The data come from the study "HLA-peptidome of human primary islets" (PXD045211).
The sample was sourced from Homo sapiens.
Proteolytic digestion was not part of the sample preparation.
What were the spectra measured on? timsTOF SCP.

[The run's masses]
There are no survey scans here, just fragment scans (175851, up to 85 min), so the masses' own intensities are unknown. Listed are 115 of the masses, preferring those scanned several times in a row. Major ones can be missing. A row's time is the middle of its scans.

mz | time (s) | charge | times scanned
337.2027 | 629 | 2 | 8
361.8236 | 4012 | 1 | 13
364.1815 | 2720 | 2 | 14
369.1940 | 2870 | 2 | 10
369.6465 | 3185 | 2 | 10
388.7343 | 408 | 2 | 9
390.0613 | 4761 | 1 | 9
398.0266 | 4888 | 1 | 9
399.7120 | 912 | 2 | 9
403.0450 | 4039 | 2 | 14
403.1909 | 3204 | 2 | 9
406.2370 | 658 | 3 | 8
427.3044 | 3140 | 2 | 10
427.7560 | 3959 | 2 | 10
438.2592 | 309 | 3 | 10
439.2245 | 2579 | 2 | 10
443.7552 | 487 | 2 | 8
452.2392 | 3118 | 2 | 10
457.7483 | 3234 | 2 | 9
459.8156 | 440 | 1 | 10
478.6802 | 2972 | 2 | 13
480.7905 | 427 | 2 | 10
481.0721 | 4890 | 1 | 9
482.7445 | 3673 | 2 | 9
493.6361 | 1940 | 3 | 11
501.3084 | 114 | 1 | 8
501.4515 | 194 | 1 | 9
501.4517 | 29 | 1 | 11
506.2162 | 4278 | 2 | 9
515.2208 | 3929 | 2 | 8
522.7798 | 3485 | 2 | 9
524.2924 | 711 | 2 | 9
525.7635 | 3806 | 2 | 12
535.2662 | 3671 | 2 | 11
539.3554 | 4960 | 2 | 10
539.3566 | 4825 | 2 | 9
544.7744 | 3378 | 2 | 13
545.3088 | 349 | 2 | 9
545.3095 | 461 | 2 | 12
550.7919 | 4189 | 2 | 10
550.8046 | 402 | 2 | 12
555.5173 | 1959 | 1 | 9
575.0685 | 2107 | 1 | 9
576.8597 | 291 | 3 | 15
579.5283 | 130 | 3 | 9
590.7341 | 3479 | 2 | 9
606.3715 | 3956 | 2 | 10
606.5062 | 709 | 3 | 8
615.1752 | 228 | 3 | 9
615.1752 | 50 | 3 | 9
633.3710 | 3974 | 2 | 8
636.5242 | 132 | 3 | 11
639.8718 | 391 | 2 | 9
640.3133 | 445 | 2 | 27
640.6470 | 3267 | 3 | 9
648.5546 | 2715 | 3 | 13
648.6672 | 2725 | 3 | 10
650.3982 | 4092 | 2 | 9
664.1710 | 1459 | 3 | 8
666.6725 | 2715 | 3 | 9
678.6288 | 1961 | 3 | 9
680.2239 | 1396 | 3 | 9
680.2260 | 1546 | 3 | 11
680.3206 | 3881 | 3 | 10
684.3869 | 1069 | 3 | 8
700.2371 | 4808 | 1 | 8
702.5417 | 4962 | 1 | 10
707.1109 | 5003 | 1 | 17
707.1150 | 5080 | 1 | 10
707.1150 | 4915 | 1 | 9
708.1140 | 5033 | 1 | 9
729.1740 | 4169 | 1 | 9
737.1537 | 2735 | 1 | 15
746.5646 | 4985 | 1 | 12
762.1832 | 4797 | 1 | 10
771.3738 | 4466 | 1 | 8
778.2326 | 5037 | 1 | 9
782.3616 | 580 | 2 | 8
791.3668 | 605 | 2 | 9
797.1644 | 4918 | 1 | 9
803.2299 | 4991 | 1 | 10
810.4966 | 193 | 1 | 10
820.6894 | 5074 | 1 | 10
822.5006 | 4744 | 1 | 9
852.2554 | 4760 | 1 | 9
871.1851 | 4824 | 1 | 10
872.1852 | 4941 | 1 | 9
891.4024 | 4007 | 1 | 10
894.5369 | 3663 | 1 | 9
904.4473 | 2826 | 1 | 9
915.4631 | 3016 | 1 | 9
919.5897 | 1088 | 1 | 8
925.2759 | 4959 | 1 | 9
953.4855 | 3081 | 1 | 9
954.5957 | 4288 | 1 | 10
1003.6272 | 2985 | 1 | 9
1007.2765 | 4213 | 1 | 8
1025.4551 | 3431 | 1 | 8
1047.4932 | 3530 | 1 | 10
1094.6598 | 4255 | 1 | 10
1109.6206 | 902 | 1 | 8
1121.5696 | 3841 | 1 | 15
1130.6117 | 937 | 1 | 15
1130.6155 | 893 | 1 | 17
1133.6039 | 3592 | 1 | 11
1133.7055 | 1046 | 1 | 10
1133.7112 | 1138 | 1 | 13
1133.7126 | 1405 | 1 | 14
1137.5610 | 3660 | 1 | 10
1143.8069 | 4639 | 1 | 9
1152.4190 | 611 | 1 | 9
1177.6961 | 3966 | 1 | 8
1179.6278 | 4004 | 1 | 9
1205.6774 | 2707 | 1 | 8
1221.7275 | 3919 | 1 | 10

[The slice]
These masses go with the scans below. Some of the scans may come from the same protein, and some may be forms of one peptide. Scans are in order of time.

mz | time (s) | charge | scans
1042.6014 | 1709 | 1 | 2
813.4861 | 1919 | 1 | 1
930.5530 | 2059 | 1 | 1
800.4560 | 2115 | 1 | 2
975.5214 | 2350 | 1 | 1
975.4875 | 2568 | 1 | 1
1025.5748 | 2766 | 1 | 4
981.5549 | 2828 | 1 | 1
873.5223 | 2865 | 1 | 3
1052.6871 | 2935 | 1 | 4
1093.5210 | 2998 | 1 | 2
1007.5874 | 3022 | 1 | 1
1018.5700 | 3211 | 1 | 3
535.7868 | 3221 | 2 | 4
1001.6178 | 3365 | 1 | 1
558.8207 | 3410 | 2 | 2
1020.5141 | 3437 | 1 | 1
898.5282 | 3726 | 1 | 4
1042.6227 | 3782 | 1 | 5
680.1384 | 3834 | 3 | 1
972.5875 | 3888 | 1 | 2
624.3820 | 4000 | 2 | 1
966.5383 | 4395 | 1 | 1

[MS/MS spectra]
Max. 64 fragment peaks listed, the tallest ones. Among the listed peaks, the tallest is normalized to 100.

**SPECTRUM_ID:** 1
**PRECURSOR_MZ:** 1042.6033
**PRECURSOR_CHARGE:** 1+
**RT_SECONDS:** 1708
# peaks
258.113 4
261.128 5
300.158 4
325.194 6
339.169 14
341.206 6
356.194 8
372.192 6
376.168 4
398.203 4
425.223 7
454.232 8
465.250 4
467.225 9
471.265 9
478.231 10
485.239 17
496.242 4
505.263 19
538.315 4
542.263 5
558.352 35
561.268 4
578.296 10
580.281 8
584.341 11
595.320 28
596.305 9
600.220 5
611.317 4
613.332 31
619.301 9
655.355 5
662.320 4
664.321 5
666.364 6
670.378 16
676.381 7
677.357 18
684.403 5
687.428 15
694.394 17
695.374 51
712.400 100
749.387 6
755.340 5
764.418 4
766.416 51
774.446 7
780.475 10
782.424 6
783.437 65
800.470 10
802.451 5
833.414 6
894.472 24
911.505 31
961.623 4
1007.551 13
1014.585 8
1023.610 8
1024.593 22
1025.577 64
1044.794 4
Peptide: QLNEKVAQL - near certain
Protein: Lanosterol 14-alpha demethylase (CYP51A1, Q16850)
What each peak is: 712.400 b6, 783.437 b7, 1025.577 precursor-17, 695.374 b6-17, 766.416 b7-17, 558.352 y5, 613.332 b5, 911.505 b8, 595.320 b5-18, 894.472 b8-17, 1024.593 precursor-18, 694.394 b6-18, 485.239 b4, 670.378 y6-17, 471.265 int NEKV, 467.225 b4-18, 596.305 b5-17, 356.194 b3, 372.192 int NEK, 684.403 a6

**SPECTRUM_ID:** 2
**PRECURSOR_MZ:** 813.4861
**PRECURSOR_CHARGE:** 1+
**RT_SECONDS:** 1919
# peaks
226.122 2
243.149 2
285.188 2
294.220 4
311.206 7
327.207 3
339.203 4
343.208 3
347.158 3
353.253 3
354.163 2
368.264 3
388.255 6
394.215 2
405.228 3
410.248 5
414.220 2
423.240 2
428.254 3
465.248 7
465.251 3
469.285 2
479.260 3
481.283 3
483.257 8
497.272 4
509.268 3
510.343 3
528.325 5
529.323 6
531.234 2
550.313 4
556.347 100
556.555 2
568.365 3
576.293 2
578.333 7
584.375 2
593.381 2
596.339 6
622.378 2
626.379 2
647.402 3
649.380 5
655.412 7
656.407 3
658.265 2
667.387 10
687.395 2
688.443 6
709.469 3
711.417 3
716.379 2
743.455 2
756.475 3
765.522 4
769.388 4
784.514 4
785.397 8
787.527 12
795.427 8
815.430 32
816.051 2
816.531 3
Peptide: ASVPAGIAK - likely; alternatively EKPAGLKA - long shot
Protein: Matrix-remodeling-associated protein 5 (MXRA5, Q9NR99), if the peptide is right
What each peak is for the first candidate: 556.347 y6, 667.387 b8, 483.257 b6, 578.333 b7-18, 465.248 b6-18, 655.412 y7, 388.255 y4, 596.339 b7, 339.203 int PAGI, 656.407 y7 iso1, 226.122 int PAG

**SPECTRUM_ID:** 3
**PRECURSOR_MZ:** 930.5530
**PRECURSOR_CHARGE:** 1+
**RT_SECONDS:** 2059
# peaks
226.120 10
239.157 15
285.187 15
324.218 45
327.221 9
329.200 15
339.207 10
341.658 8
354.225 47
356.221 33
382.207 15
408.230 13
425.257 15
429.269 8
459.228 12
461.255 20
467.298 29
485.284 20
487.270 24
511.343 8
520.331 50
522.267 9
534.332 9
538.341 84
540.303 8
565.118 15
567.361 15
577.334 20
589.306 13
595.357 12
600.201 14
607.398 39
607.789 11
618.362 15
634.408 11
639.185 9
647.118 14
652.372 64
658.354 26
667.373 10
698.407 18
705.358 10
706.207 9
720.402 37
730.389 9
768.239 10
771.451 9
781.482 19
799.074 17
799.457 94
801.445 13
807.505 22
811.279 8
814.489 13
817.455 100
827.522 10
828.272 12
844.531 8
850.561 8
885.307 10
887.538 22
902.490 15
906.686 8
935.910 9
Peptide: LPQKAGGFL - near certain
Protein: Phosphoglycerate kinase 1 (PGK1, P00558)
What each peak is: 817.455 y8, 799.457 b8, 538.341 b5, 652.372 b7, 520.331 b5-18, 720.402 y7, 467.298 b4, 577.334 b6-18, 425.257 int PQKA, 567.361 a6, 595.357 b6, 339.207 b3, 771.451 a8

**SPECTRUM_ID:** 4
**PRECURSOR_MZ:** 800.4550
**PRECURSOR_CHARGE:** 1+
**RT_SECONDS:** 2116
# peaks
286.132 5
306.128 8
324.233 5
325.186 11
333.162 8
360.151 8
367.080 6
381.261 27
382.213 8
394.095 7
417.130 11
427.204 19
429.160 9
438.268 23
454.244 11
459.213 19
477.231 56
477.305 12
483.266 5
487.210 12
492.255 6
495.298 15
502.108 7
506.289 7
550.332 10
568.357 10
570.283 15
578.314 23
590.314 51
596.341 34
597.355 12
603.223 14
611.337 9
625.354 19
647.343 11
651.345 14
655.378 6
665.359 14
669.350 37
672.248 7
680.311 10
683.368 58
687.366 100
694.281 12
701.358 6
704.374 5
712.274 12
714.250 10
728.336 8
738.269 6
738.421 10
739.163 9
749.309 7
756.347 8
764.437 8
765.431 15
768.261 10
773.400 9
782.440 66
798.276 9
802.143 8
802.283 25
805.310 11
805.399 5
Peptide: IPIGGGTSV - very likely; alternatively LPLGNTSV - long shot
Protein: Alkyldihydroxyacetonephosphate synthase, peroxisomal (AGPS, O00116)
What each peak is for the first candidate: 687.366 y8, 782.440 precursor-18, 683.368 b8, 477.231 y6, 590.314 y7, 669.350 y8-18, 596.341 b7, 381.261 b4, 578.314 b7-18, 438.268 b5, 459.213 y6-18, 495.298 b6, 665.359 b8-18, 325.186 int PIGG, 382.213 int PIGGG, 655.378 a8, 324.233 b3

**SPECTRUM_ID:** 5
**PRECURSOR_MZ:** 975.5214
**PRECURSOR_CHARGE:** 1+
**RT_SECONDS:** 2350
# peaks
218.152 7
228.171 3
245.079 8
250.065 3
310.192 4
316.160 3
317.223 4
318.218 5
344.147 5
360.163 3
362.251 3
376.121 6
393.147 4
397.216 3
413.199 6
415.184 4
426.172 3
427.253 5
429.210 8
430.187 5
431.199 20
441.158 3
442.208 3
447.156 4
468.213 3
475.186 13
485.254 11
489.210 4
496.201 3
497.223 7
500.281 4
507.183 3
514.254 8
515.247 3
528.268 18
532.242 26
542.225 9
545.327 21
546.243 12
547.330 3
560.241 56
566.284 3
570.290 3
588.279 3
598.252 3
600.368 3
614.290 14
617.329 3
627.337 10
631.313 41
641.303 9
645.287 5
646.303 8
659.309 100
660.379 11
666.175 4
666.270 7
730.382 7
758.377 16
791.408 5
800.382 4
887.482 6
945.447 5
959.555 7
Peptide: ALMDEVVKA - near certain
Protein: Phosphoglycerate kinase 1 (PGK1, P00558)
What each peak is: 659.309 b6, 560.241 b5, 631.313 a6, 532.242 a5, 545.327 y5, 431.199 b4, 758.377 b7, 475.186 int MDEV, 660.379 y6, 542.225 b5-18, 641.303 b6-18, 245.079 int DE, 730.382 a7, 218.152 y2, 887.482 y8-17, 413.199 b4-18, 376.121 int MDE, 344.147 int DEV, 791.408 y7, 489.210 int LMDE, 317.223 y3, 360.163 int LMD, 316.160 b3, 228.171 int VK

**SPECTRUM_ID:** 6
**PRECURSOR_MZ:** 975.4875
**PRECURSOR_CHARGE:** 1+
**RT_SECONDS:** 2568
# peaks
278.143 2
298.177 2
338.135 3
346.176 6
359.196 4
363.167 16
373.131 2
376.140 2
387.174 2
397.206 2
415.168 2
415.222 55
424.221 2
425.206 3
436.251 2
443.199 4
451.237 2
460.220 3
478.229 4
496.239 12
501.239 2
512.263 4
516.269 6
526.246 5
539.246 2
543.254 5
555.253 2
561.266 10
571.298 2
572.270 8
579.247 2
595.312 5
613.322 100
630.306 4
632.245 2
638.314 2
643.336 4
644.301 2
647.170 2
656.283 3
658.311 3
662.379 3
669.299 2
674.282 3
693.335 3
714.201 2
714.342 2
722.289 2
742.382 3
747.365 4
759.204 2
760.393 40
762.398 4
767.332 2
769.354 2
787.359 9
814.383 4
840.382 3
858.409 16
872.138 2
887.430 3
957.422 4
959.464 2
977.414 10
Peptide: SQFPTPEAV - near certain
Protein: Transcription elongation factor SPT6 (SUPT6H, Q7KZ85)
What each peak is: 613.322 y6, 415.222 y4, 760.393 y7, 363.167 b3, 858.409 b8, 496.239 int PTPEA, 561.266 b5, 787.359 b7, 516.269 y5, 346.176 int FPT, 595.312 y6-18, 543.254 b5-18, 443.199 b4-17, 840.382 b8-18, 425.206 int PTPE, 460.220 b4, 658.311 b6, 742.382 y7-18, 769.354 b7-18, 397.206 y4-18

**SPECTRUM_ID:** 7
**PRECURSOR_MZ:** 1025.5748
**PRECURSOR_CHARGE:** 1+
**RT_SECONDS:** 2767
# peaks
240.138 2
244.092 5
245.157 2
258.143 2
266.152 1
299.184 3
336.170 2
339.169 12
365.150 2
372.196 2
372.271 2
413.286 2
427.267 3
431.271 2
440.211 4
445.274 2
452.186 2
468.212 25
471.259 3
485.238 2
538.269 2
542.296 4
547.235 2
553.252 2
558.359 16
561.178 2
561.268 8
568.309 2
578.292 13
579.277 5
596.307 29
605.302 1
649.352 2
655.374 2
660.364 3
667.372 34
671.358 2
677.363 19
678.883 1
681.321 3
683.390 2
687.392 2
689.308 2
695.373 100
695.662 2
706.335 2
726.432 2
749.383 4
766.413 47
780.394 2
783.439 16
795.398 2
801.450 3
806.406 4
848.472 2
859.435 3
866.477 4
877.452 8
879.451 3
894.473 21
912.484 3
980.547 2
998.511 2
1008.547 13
Against scan 1, this peptide measures about 17.03 Da lighter. Recurring here: that scan's y5. Shifted by that mass: that scan's b3 to 339.169, b4 to 468.212, b5 to 596.307, b6 to 695.373, b7 to 766.413.
Peptide: [Gln->pyro-Glu]-QLNEKVAQL - near certain
Protein: Lanosterol 14-alpha demethylase (CYP51A1, Q16850)
What each peak is: 695.373 b6, 766.413 b7, 667.372 a6, 596.307 b5, 468.212 b4, 894.473 b8, 677.363 b6-18, 558.359 y5, 783.439 y7-18, 1008.547 precursor-17, 578.292 b5-18, 339.169 b3, 877.452 b8-17, 579.277 b5-17, 244.092 int NE, 440.211 a4, 749.383 b7-17, 866.477 a8, 801.450 y7, 471.259 int NEKV, 427.267 int KVAQ, 240.138 int EK-18, 568.309 a5, 258.143 int EK

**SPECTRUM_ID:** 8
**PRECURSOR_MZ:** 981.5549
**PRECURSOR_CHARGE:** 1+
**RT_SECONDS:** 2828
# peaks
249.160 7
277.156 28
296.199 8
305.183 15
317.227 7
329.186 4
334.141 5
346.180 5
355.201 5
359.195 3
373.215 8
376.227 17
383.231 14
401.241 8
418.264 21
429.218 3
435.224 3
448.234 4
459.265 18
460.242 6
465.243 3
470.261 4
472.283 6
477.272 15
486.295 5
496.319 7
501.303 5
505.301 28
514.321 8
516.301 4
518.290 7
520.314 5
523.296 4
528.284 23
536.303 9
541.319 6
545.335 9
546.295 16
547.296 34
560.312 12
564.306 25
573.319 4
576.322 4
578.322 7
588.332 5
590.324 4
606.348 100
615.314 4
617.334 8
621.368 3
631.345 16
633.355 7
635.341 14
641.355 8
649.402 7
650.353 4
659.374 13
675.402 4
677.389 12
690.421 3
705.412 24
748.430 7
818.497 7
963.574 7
Peptide: YLVTSLASK - very likely
Protein: Exportin-2 (CSE1L, P55060)
What each peak is: 606.348 y6, 505.301 y5, 277.156 b2, 564.306 b5, 705.412 y7, 418.264 y4, 459.265 b4-18, 376.227 b3, 546.295 b5-18, 477.272 b4, 305.183 y3, 659.374 b6-18, 677.389 b6, 536.303 a5, 373.215 int TSLA, 401.241 y4-17, 249.160 a2, 649.402 a6, 748.430 b7, 818.497 y8, 588.332 y6-18, 359.195 int SLAS

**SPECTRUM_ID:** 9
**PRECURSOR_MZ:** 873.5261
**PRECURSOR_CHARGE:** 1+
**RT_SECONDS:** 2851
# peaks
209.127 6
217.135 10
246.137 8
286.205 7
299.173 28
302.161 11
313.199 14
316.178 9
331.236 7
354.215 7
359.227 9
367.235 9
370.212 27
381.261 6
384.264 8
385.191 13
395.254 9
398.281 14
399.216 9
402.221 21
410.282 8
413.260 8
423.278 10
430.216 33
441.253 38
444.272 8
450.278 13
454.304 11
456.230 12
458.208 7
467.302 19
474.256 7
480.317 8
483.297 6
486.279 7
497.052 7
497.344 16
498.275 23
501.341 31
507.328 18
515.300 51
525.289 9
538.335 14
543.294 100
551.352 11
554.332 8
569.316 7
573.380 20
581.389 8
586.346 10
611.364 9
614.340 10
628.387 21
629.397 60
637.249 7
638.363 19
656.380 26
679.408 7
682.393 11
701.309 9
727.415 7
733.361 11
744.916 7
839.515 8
Peptide: MLGAGLLAK - near certain
Protein: Cytoplasmic aconitate hydratase (ACO1, P21399)
What each peak is: 543.294 b6, 629.397 y7, 515.300 a6, 430.216 b5, 501.341 y5, 299.173 int LGAG, 656.380 b7, 402.221 a5, 628.387 a7, 638.363 b7-18, 302.161 b3, 217.135 a2, 525.289 b6-18, 331.236 y3, 727.415 b8

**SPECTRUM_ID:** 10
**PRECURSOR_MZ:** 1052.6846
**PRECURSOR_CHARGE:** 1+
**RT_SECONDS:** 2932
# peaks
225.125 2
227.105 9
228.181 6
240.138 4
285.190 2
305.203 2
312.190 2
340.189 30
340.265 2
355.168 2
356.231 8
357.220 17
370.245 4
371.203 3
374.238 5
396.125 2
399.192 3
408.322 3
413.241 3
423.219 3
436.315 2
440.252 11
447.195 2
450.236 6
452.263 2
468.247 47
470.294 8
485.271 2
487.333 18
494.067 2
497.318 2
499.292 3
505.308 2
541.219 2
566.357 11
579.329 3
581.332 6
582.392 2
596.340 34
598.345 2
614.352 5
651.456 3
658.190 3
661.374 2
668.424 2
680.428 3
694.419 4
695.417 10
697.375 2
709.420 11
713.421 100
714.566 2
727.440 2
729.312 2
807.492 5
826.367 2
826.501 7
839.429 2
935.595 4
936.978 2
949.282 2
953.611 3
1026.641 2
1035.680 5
Peptide: IIIPEIQKV - near certain
Protein: Exportin-2 (CSE1L, P55060)
What each peak is: 713.421 y6, 468.247 int PEIQ, 596.340 int PEIQK, 340.189 int IPE, 487.333 y4, 566.357 b5, 695.417 y6-18, 470.294 y4-17, 356.231 y3-18, 826.501 y7, 807.492 b7, 1035.680 precursor-17, 374.238 y3, 935.595 b8, 370.245 int IQK, 499.292 int EIQK, 598.345 y5-18, 340.265 b3

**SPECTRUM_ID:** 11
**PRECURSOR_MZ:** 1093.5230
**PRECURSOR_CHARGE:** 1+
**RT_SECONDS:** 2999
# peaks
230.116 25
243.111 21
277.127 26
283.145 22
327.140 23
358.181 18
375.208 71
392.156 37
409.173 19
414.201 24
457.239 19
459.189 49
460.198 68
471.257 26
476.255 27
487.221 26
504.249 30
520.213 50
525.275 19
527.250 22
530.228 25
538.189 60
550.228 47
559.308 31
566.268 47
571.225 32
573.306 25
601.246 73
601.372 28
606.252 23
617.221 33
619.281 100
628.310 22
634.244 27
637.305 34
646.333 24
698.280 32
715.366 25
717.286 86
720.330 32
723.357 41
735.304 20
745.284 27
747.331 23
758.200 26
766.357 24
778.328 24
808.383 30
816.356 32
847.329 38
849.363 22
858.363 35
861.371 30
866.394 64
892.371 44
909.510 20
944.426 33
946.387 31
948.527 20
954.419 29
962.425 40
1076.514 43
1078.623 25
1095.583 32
Peptide: NLFEDQNTL - near certain
Protein: Exportin-2 (CSE1L, P55060)
What each peak is: 619.281 b5, 601.246 b5-18, 375.208 b3, 866.394 y7, 520.213 int FEDQ, 459.189 int DQNT, 1076.514 precursor-17, 962.425 b8, 944.426 b8-18, 861.371 b7, 504.249 b4, 476.255 a4, 487.221 b4-17, 747.331 b6, 849.363 y7-17, 457.239 y4-18

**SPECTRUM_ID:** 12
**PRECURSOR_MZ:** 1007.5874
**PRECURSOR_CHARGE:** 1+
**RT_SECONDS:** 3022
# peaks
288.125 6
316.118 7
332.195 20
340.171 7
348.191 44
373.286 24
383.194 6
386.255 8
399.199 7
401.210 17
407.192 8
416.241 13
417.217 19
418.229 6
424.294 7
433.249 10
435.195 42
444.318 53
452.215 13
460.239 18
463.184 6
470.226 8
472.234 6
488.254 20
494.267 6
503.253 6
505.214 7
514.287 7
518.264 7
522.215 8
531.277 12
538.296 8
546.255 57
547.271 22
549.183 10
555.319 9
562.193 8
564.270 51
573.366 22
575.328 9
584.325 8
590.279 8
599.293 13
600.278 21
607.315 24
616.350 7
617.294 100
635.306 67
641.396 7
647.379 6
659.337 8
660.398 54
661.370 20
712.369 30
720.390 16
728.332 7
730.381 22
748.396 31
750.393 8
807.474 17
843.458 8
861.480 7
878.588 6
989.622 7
Peptide: SIFSEALLK - near certain
Protein: Peroxisomal bifunctional enzyme (EHHADH, Q08426)
What each peak is: 617.294 b6-18, 635.306 b6, 546.255 b5-18, 660.398 y6, 444.318 y4, 564.270 b5, 348.191 b3, 435.195 int FSEA, 748.396 b7, 607.315 a6, 373.286 y3, 573.366 y5, 730.381 b7-18, 417.217 b4-18, 807.474 y7, 401.210 int SEAL, 720.390 a7, 843.458 b8-18, 861.480 b8, 288.125 int SEA

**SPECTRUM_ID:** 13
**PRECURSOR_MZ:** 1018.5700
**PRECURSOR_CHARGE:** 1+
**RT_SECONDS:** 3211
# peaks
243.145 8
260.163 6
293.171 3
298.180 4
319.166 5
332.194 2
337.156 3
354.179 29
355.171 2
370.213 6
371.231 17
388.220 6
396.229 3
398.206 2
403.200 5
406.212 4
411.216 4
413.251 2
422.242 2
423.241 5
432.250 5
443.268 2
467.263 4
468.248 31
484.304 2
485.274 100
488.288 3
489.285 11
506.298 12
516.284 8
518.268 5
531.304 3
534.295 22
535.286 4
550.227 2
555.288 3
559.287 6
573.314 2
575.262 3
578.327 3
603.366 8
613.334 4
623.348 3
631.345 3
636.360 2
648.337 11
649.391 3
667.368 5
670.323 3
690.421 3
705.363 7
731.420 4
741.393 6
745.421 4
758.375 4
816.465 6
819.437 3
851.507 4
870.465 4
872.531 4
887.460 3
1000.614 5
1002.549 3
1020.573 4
Peptide: SLLGYPQQI - near certain
Protein: Partitioning defective 6 homolog beta (PARD6B, Q9BYG5)
What each peak is: 485.274 y4, 468.248 y4-17, 354.179 int PQQ, 534.295 b5, 371.231 b4, 506.298 a5, 648.337 y5, 516.284 b5-18, 705.363 y6, 370.213 y3-18, 260.163 y2, 388.220 y3, 741.393 b7-18, 613.334 b6-18, 467.263 y4-18, 631.345 b6, 887.460 b8

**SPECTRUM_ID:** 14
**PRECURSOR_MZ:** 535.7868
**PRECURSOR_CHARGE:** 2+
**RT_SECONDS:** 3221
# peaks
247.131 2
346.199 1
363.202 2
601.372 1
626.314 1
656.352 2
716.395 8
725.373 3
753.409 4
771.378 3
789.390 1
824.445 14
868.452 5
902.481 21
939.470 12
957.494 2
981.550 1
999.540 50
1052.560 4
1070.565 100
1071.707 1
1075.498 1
Peptide: APWDRVVDL - near certain
Protein: Alkyldihydroxyacetonephosphate synthase, peroxisomal (AGPS, O00116)
What each peak is: 1070.565 precursor, 999.540 y8, 902.481 y7, 824.445 b7, 939.470 b8, 716.395 y6, 753.409 int PWDRVV, 725.373 b6, 363.202 b6^2, 247.131 y2, 346.199 y3, 601.372 y5, 626.314 b5, 981.550 y8-18

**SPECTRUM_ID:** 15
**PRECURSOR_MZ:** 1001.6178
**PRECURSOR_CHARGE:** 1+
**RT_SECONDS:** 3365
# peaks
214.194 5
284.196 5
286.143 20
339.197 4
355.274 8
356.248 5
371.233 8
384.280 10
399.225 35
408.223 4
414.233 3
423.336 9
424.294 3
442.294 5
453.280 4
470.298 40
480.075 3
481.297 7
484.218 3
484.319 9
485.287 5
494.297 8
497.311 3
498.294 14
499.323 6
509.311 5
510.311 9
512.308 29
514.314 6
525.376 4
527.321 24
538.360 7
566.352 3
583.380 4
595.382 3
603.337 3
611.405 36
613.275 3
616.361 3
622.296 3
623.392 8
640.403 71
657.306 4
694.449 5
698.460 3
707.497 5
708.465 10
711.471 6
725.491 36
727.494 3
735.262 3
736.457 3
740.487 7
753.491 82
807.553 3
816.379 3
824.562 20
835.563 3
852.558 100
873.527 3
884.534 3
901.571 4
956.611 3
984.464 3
Peptide: KIIDGLLVM - near certain
Protein: Peptidyl-prolyl cis-trans isomerase H (PPIH, O43447)
What each peak is: 852.558 b8, 753.491 b7, 640.403 b6, 470.298 b4, 725.491 a7, 399.225 int IIDG, 527.321 b5, 286.143 int IDG, 824.562 a8, 355.274 b3, 499.323 a5, 214.194 a2, 284.196 int GLL, 509.311 b5-18, 453.280 b4-17, 736.457 b7-17, 873.527 y8

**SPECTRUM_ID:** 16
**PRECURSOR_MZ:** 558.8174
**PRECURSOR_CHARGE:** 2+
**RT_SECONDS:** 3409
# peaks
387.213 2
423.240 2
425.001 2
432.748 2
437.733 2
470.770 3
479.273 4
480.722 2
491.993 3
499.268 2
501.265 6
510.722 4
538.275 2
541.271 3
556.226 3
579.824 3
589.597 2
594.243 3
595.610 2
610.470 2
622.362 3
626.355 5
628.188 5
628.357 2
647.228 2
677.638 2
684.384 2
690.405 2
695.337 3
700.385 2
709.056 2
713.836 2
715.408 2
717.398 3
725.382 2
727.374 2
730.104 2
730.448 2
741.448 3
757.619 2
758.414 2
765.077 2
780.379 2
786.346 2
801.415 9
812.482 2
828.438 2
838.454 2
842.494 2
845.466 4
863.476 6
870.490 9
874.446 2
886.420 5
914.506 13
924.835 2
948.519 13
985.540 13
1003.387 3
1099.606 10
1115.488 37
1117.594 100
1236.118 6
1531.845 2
Peptide: unassigned

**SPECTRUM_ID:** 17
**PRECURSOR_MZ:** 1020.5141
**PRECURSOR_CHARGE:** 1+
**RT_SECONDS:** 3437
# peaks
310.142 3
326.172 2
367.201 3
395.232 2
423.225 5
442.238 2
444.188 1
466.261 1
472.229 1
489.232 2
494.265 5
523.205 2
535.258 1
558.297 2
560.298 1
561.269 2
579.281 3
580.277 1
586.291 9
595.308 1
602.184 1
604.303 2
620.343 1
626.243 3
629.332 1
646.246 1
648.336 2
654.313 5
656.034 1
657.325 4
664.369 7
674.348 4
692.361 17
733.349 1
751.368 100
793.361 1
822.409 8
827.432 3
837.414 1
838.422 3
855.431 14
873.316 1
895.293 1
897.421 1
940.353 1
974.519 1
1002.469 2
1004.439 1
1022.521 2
Peptide: PTAPPDLYF - near certain
Protein: Monoacylglycerol lipase ABHD2 (ABHD2, P08910)
What each peak is: 751.368 y6, 692.361 b7, 855.431 b8, 586.291 int PPDLY, 822.409 y7, 664.369 a7, 423.225 int PPDL, 654.313 y5, 674.348 b7-18, 579.281 b6, 310.142 int PPD, 827.432 a8, 367.201 b4, 489.232 int PDLY, 561.269 b6-18, 442.238 y3, 326.172 int PDL, 837.414 b8-18, 580.277 b6 iso1, 733.349 y6-18

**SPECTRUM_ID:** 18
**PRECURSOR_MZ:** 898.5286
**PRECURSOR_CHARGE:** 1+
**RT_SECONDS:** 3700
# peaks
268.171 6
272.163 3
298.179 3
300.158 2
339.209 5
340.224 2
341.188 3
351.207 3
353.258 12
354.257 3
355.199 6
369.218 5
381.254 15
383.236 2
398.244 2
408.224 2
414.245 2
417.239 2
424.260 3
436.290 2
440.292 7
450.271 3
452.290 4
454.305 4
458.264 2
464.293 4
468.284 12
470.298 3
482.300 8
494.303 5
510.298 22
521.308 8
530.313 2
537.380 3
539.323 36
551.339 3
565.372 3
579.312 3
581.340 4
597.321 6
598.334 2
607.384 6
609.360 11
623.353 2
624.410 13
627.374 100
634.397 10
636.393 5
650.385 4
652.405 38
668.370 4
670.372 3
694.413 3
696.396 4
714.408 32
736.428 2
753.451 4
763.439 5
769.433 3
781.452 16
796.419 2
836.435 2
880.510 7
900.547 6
Peptide: ALSPLGIEV - near certain
Protein: Sequestosome-1 (SQSTM1, Q13501)
What each peak is: 627.374 y6, 652.405 b7, 539.323 b6, 714.408 y7, 510.298 int PLGIE, 781.452 b8, 381.254 int PLGI, 624.410 a7, 609.360 y6-18, 634.397 b7-18, 482.300 b5, 521.308 b6-18, 880.510 precursor-18, 268.171 int PLG, 355.199 int SPLG, 763.439 b8-18, 369.218 b4, 454.305 a5, 753.451 a8, 696.396 y7-18, 464.293 b5-18, 272.163 b3, 298.179 int LSP, 351.207 b4-18, 300.158 int GIE, 417.239 y4

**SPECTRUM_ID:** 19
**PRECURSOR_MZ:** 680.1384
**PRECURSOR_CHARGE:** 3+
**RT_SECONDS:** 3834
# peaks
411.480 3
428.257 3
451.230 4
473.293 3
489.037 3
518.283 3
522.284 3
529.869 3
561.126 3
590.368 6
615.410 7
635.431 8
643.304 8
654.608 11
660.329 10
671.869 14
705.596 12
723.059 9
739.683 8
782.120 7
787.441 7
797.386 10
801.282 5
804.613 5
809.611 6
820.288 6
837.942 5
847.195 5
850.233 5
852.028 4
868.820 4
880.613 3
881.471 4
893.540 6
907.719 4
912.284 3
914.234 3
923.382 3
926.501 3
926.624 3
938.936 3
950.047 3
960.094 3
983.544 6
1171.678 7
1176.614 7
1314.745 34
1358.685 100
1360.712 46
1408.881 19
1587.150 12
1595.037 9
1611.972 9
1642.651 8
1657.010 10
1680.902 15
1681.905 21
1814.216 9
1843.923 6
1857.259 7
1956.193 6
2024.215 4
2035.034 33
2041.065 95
Peptide: unidentified

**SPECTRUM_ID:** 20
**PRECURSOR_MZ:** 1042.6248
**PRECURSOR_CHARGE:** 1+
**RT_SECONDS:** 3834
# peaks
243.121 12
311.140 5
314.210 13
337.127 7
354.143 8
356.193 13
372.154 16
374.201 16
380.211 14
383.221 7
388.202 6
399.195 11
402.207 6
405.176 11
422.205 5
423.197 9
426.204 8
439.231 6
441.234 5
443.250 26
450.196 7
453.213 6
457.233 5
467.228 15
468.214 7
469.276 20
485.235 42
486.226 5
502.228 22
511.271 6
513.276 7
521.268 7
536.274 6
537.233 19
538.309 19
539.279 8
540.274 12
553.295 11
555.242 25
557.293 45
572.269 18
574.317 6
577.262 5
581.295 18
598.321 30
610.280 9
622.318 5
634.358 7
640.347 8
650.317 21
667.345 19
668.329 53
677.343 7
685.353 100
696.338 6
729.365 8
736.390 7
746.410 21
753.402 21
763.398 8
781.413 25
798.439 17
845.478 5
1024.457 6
Peptide: SLIENQILL - very likely
Protein: Protein WWC2 (WWC2, Q6AWC2)
What each peak is: 685.353 b6, 668.329 b6-17, 557.293 b5, 485.235 int IENQ, 443.250 b4, 781.413 b7-17, 469.276 int NQIL, 667.345 b6-18, 798.439 b7, 372.154 int ENQ, 314.210 b3, 356.193 int NQI, 540.274 b5-17, 539.279 b5-18, 354.143 int ENQ-18

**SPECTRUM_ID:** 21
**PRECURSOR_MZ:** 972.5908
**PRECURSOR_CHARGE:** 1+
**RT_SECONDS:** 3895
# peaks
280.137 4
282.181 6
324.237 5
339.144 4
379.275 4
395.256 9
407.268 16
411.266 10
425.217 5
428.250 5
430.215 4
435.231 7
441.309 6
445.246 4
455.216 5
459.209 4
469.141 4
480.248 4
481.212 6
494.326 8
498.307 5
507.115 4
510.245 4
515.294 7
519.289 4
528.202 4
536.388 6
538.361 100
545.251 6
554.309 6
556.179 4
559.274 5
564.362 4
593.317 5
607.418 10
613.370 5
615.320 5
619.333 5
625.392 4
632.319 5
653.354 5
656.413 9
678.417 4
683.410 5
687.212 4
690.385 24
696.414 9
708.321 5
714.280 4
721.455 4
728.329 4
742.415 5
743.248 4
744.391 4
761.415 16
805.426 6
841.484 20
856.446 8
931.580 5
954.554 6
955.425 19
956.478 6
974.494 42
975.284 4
Peptide: YLASPPLVI - near certain
Protein: Cytoplasmic aconitate hydratase (ACO1, P21399)
What each peak is: 538.361 y5, 841.484 b8, 407.268 int PPLV, 435.231 b4, 441.309 y4, 742.415 b7, 625.392 y6, 678.417 y7-18

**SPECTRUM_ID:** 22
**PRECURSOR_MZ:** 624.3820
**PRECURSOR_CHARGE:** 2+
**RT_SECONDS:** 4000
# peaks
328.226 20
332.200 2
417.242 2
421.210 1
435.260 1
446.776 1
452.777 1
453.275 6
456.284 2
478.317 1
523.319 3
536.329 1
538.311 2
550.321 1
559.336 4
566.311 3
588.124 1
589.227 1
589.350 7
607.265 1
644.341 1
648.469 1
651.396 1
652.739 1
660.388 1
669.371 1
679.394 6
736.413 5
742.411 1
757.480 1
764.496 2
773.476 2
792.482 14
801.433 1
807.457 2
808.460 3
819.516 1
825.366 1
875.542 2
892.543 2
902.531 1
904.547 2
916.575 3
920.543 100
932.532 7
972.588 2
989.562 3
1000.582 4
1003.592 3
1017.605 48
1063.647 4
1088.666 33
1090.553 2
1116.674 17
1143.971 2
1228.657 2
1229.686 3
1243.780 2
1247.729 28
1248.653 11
Peptide: ALFPHLLQPVL - near certain
Protein: Exportin-2 (CSE1L, P55060)
What each peak is: 920.543 b8, 1017.605 b9, 1088.666 a10, 328.226 y3, 1116.674 b10, 792.482 b7, 589.350 int PHLLQ, 679.394 b6, 1063.647 y9, 1000.582 b9-17, 916.575 y8, 566.311 b5, 332.200 b3, 892.543 a8, 456.284 y4, 764.496 a7, 538.311 a5, 651.396 a6, 550.321 b10-17^2, 902.531 b8-18, 819.516 y7

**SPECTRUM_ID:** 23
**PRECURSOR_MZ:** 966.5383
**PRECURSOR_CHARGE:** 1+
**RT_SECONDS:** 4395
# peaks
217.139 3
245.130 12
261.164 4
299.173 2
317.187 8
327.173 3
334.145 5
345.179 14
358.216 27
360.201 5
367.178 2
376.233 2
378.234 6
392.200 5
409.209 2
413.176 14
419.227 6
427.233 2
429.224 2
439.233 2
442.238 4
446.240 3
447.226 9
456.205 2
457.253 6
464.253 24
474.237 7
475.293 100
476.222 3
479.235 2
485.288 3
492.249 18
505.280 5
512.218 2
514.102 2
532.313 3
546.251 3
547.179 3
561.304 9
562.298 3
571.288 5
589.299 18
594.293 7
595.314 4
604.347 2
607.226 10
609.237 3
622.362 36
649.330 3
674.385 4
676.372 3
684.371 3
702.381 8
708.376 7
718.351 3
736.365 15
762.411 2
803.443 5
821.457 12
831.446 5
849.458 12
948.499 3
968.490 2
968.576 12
Peptide: SSGLFPFLV - near certain
Protein: Antileukoproteinase (SLPI, P03973)
What each peak is: 475.293 y4, 622.362 y5, 358.216 int LFP, 464.253 a5, 589.299 b6, 492.249 b5, 736.365 b7, 345.179 b4, 849.458 b8, 821.457 a8, 245.130 int FP, 561.304 a6, 317.187 a4, 474.237 b5-18, 708.376 a7, 378.234 y3, 571.288 b6-18, 505.280 int LFPF, 392.200 int FPF, 831.446 b8-18, 261.164 int LF, 718.351 b7-18, 327.173 b4-18, 562.298 a6 iso1

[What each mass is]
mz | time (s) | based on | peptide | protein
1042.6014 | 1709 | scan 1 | QLNEKVAQL | CYP51A1
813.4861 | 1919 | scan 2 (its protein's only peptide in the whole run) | ASVPAGIAK (uncertain) | MXRA5, if the peptide is right (rests on one peptide)
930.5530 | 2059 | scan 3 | LPQKAGGFL | PGK1
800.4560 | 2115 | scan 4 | IPIGGGTSV | AGPS
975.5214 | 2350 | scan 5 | ALMDEVVKA | PGK1
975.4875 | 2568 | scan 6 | SQFPTPEAV | SUPT6H
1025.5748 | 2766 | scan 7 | [Gln->pyro-Glu]-QLNEKVAQL | CYP51A1
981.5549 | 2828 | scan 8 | YLVTSLASK | CSE1L
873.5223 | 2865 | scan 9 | MLGAGLLAK | ACO1
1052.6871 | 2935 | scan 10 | IIIPEIQKV | CSE1L
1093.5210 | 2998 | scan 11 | NLFEDQNTL | CSE1L
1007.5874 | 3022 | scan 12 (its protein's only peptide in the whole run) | SIFSEALLK | EHHADH (rests on one peptide)
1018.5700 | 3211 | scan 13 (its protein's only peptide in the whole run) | SLLGYPQQI | PARD6B (rests on one peptide)
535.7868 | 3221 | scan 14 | APWDRVVDL | AGPS
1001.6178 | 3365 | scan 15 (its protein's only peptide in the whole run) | KIIDGLLVM | PPIH (rests on one peptide)
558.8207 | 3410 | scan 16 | unassigned | -
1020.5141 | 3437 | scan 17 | PTAPPDLYF | ABHD2
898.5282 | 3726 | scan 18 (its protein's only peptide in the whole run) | ALSPLGIEV | SQSTM1 (rests on one peptide)
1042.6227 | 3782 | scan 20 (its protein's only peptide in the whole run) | SLIENQILL | WWC2 (rests on one peptide)
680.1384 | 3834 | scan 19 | unassigned | -
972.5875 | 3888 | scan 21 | YLASPPLVI | ACO1
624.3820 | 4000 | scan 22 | ALFPHLLQPVL | CSE1L
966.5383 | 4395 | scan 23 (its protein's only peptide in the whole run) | SSGLFPFLV | SLPI (rests on one peptide)

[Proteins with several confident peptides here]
- Scans 3 and 5: 2 peptides of Phosphoglycerate kinase 1 (PGK1, P00558). These scans cover residues 181-189 and 354-362 of its 417 residues.
- Scans 4 and 14: 2 peptides of Alkyldihydroxyacetonephosphate synthase, peroxisomal (AGPS, O00116). These scans cover residues 233-241 and 532-540 of its 658 residues.
- Scans 8, 10, 11 and 22: 4 peptides of Exportin-2 (CSE1L, P55060). These scans cover residues 332-340, 432-440, 684-694 and 825-833 of its 971 residues.
- Scans 9 and 21: 2 peptides of Cytoplasmic aconitate hydratase (ACO1, P21399). These scans cover residues 446-454 and 550-558 of its 889 residues.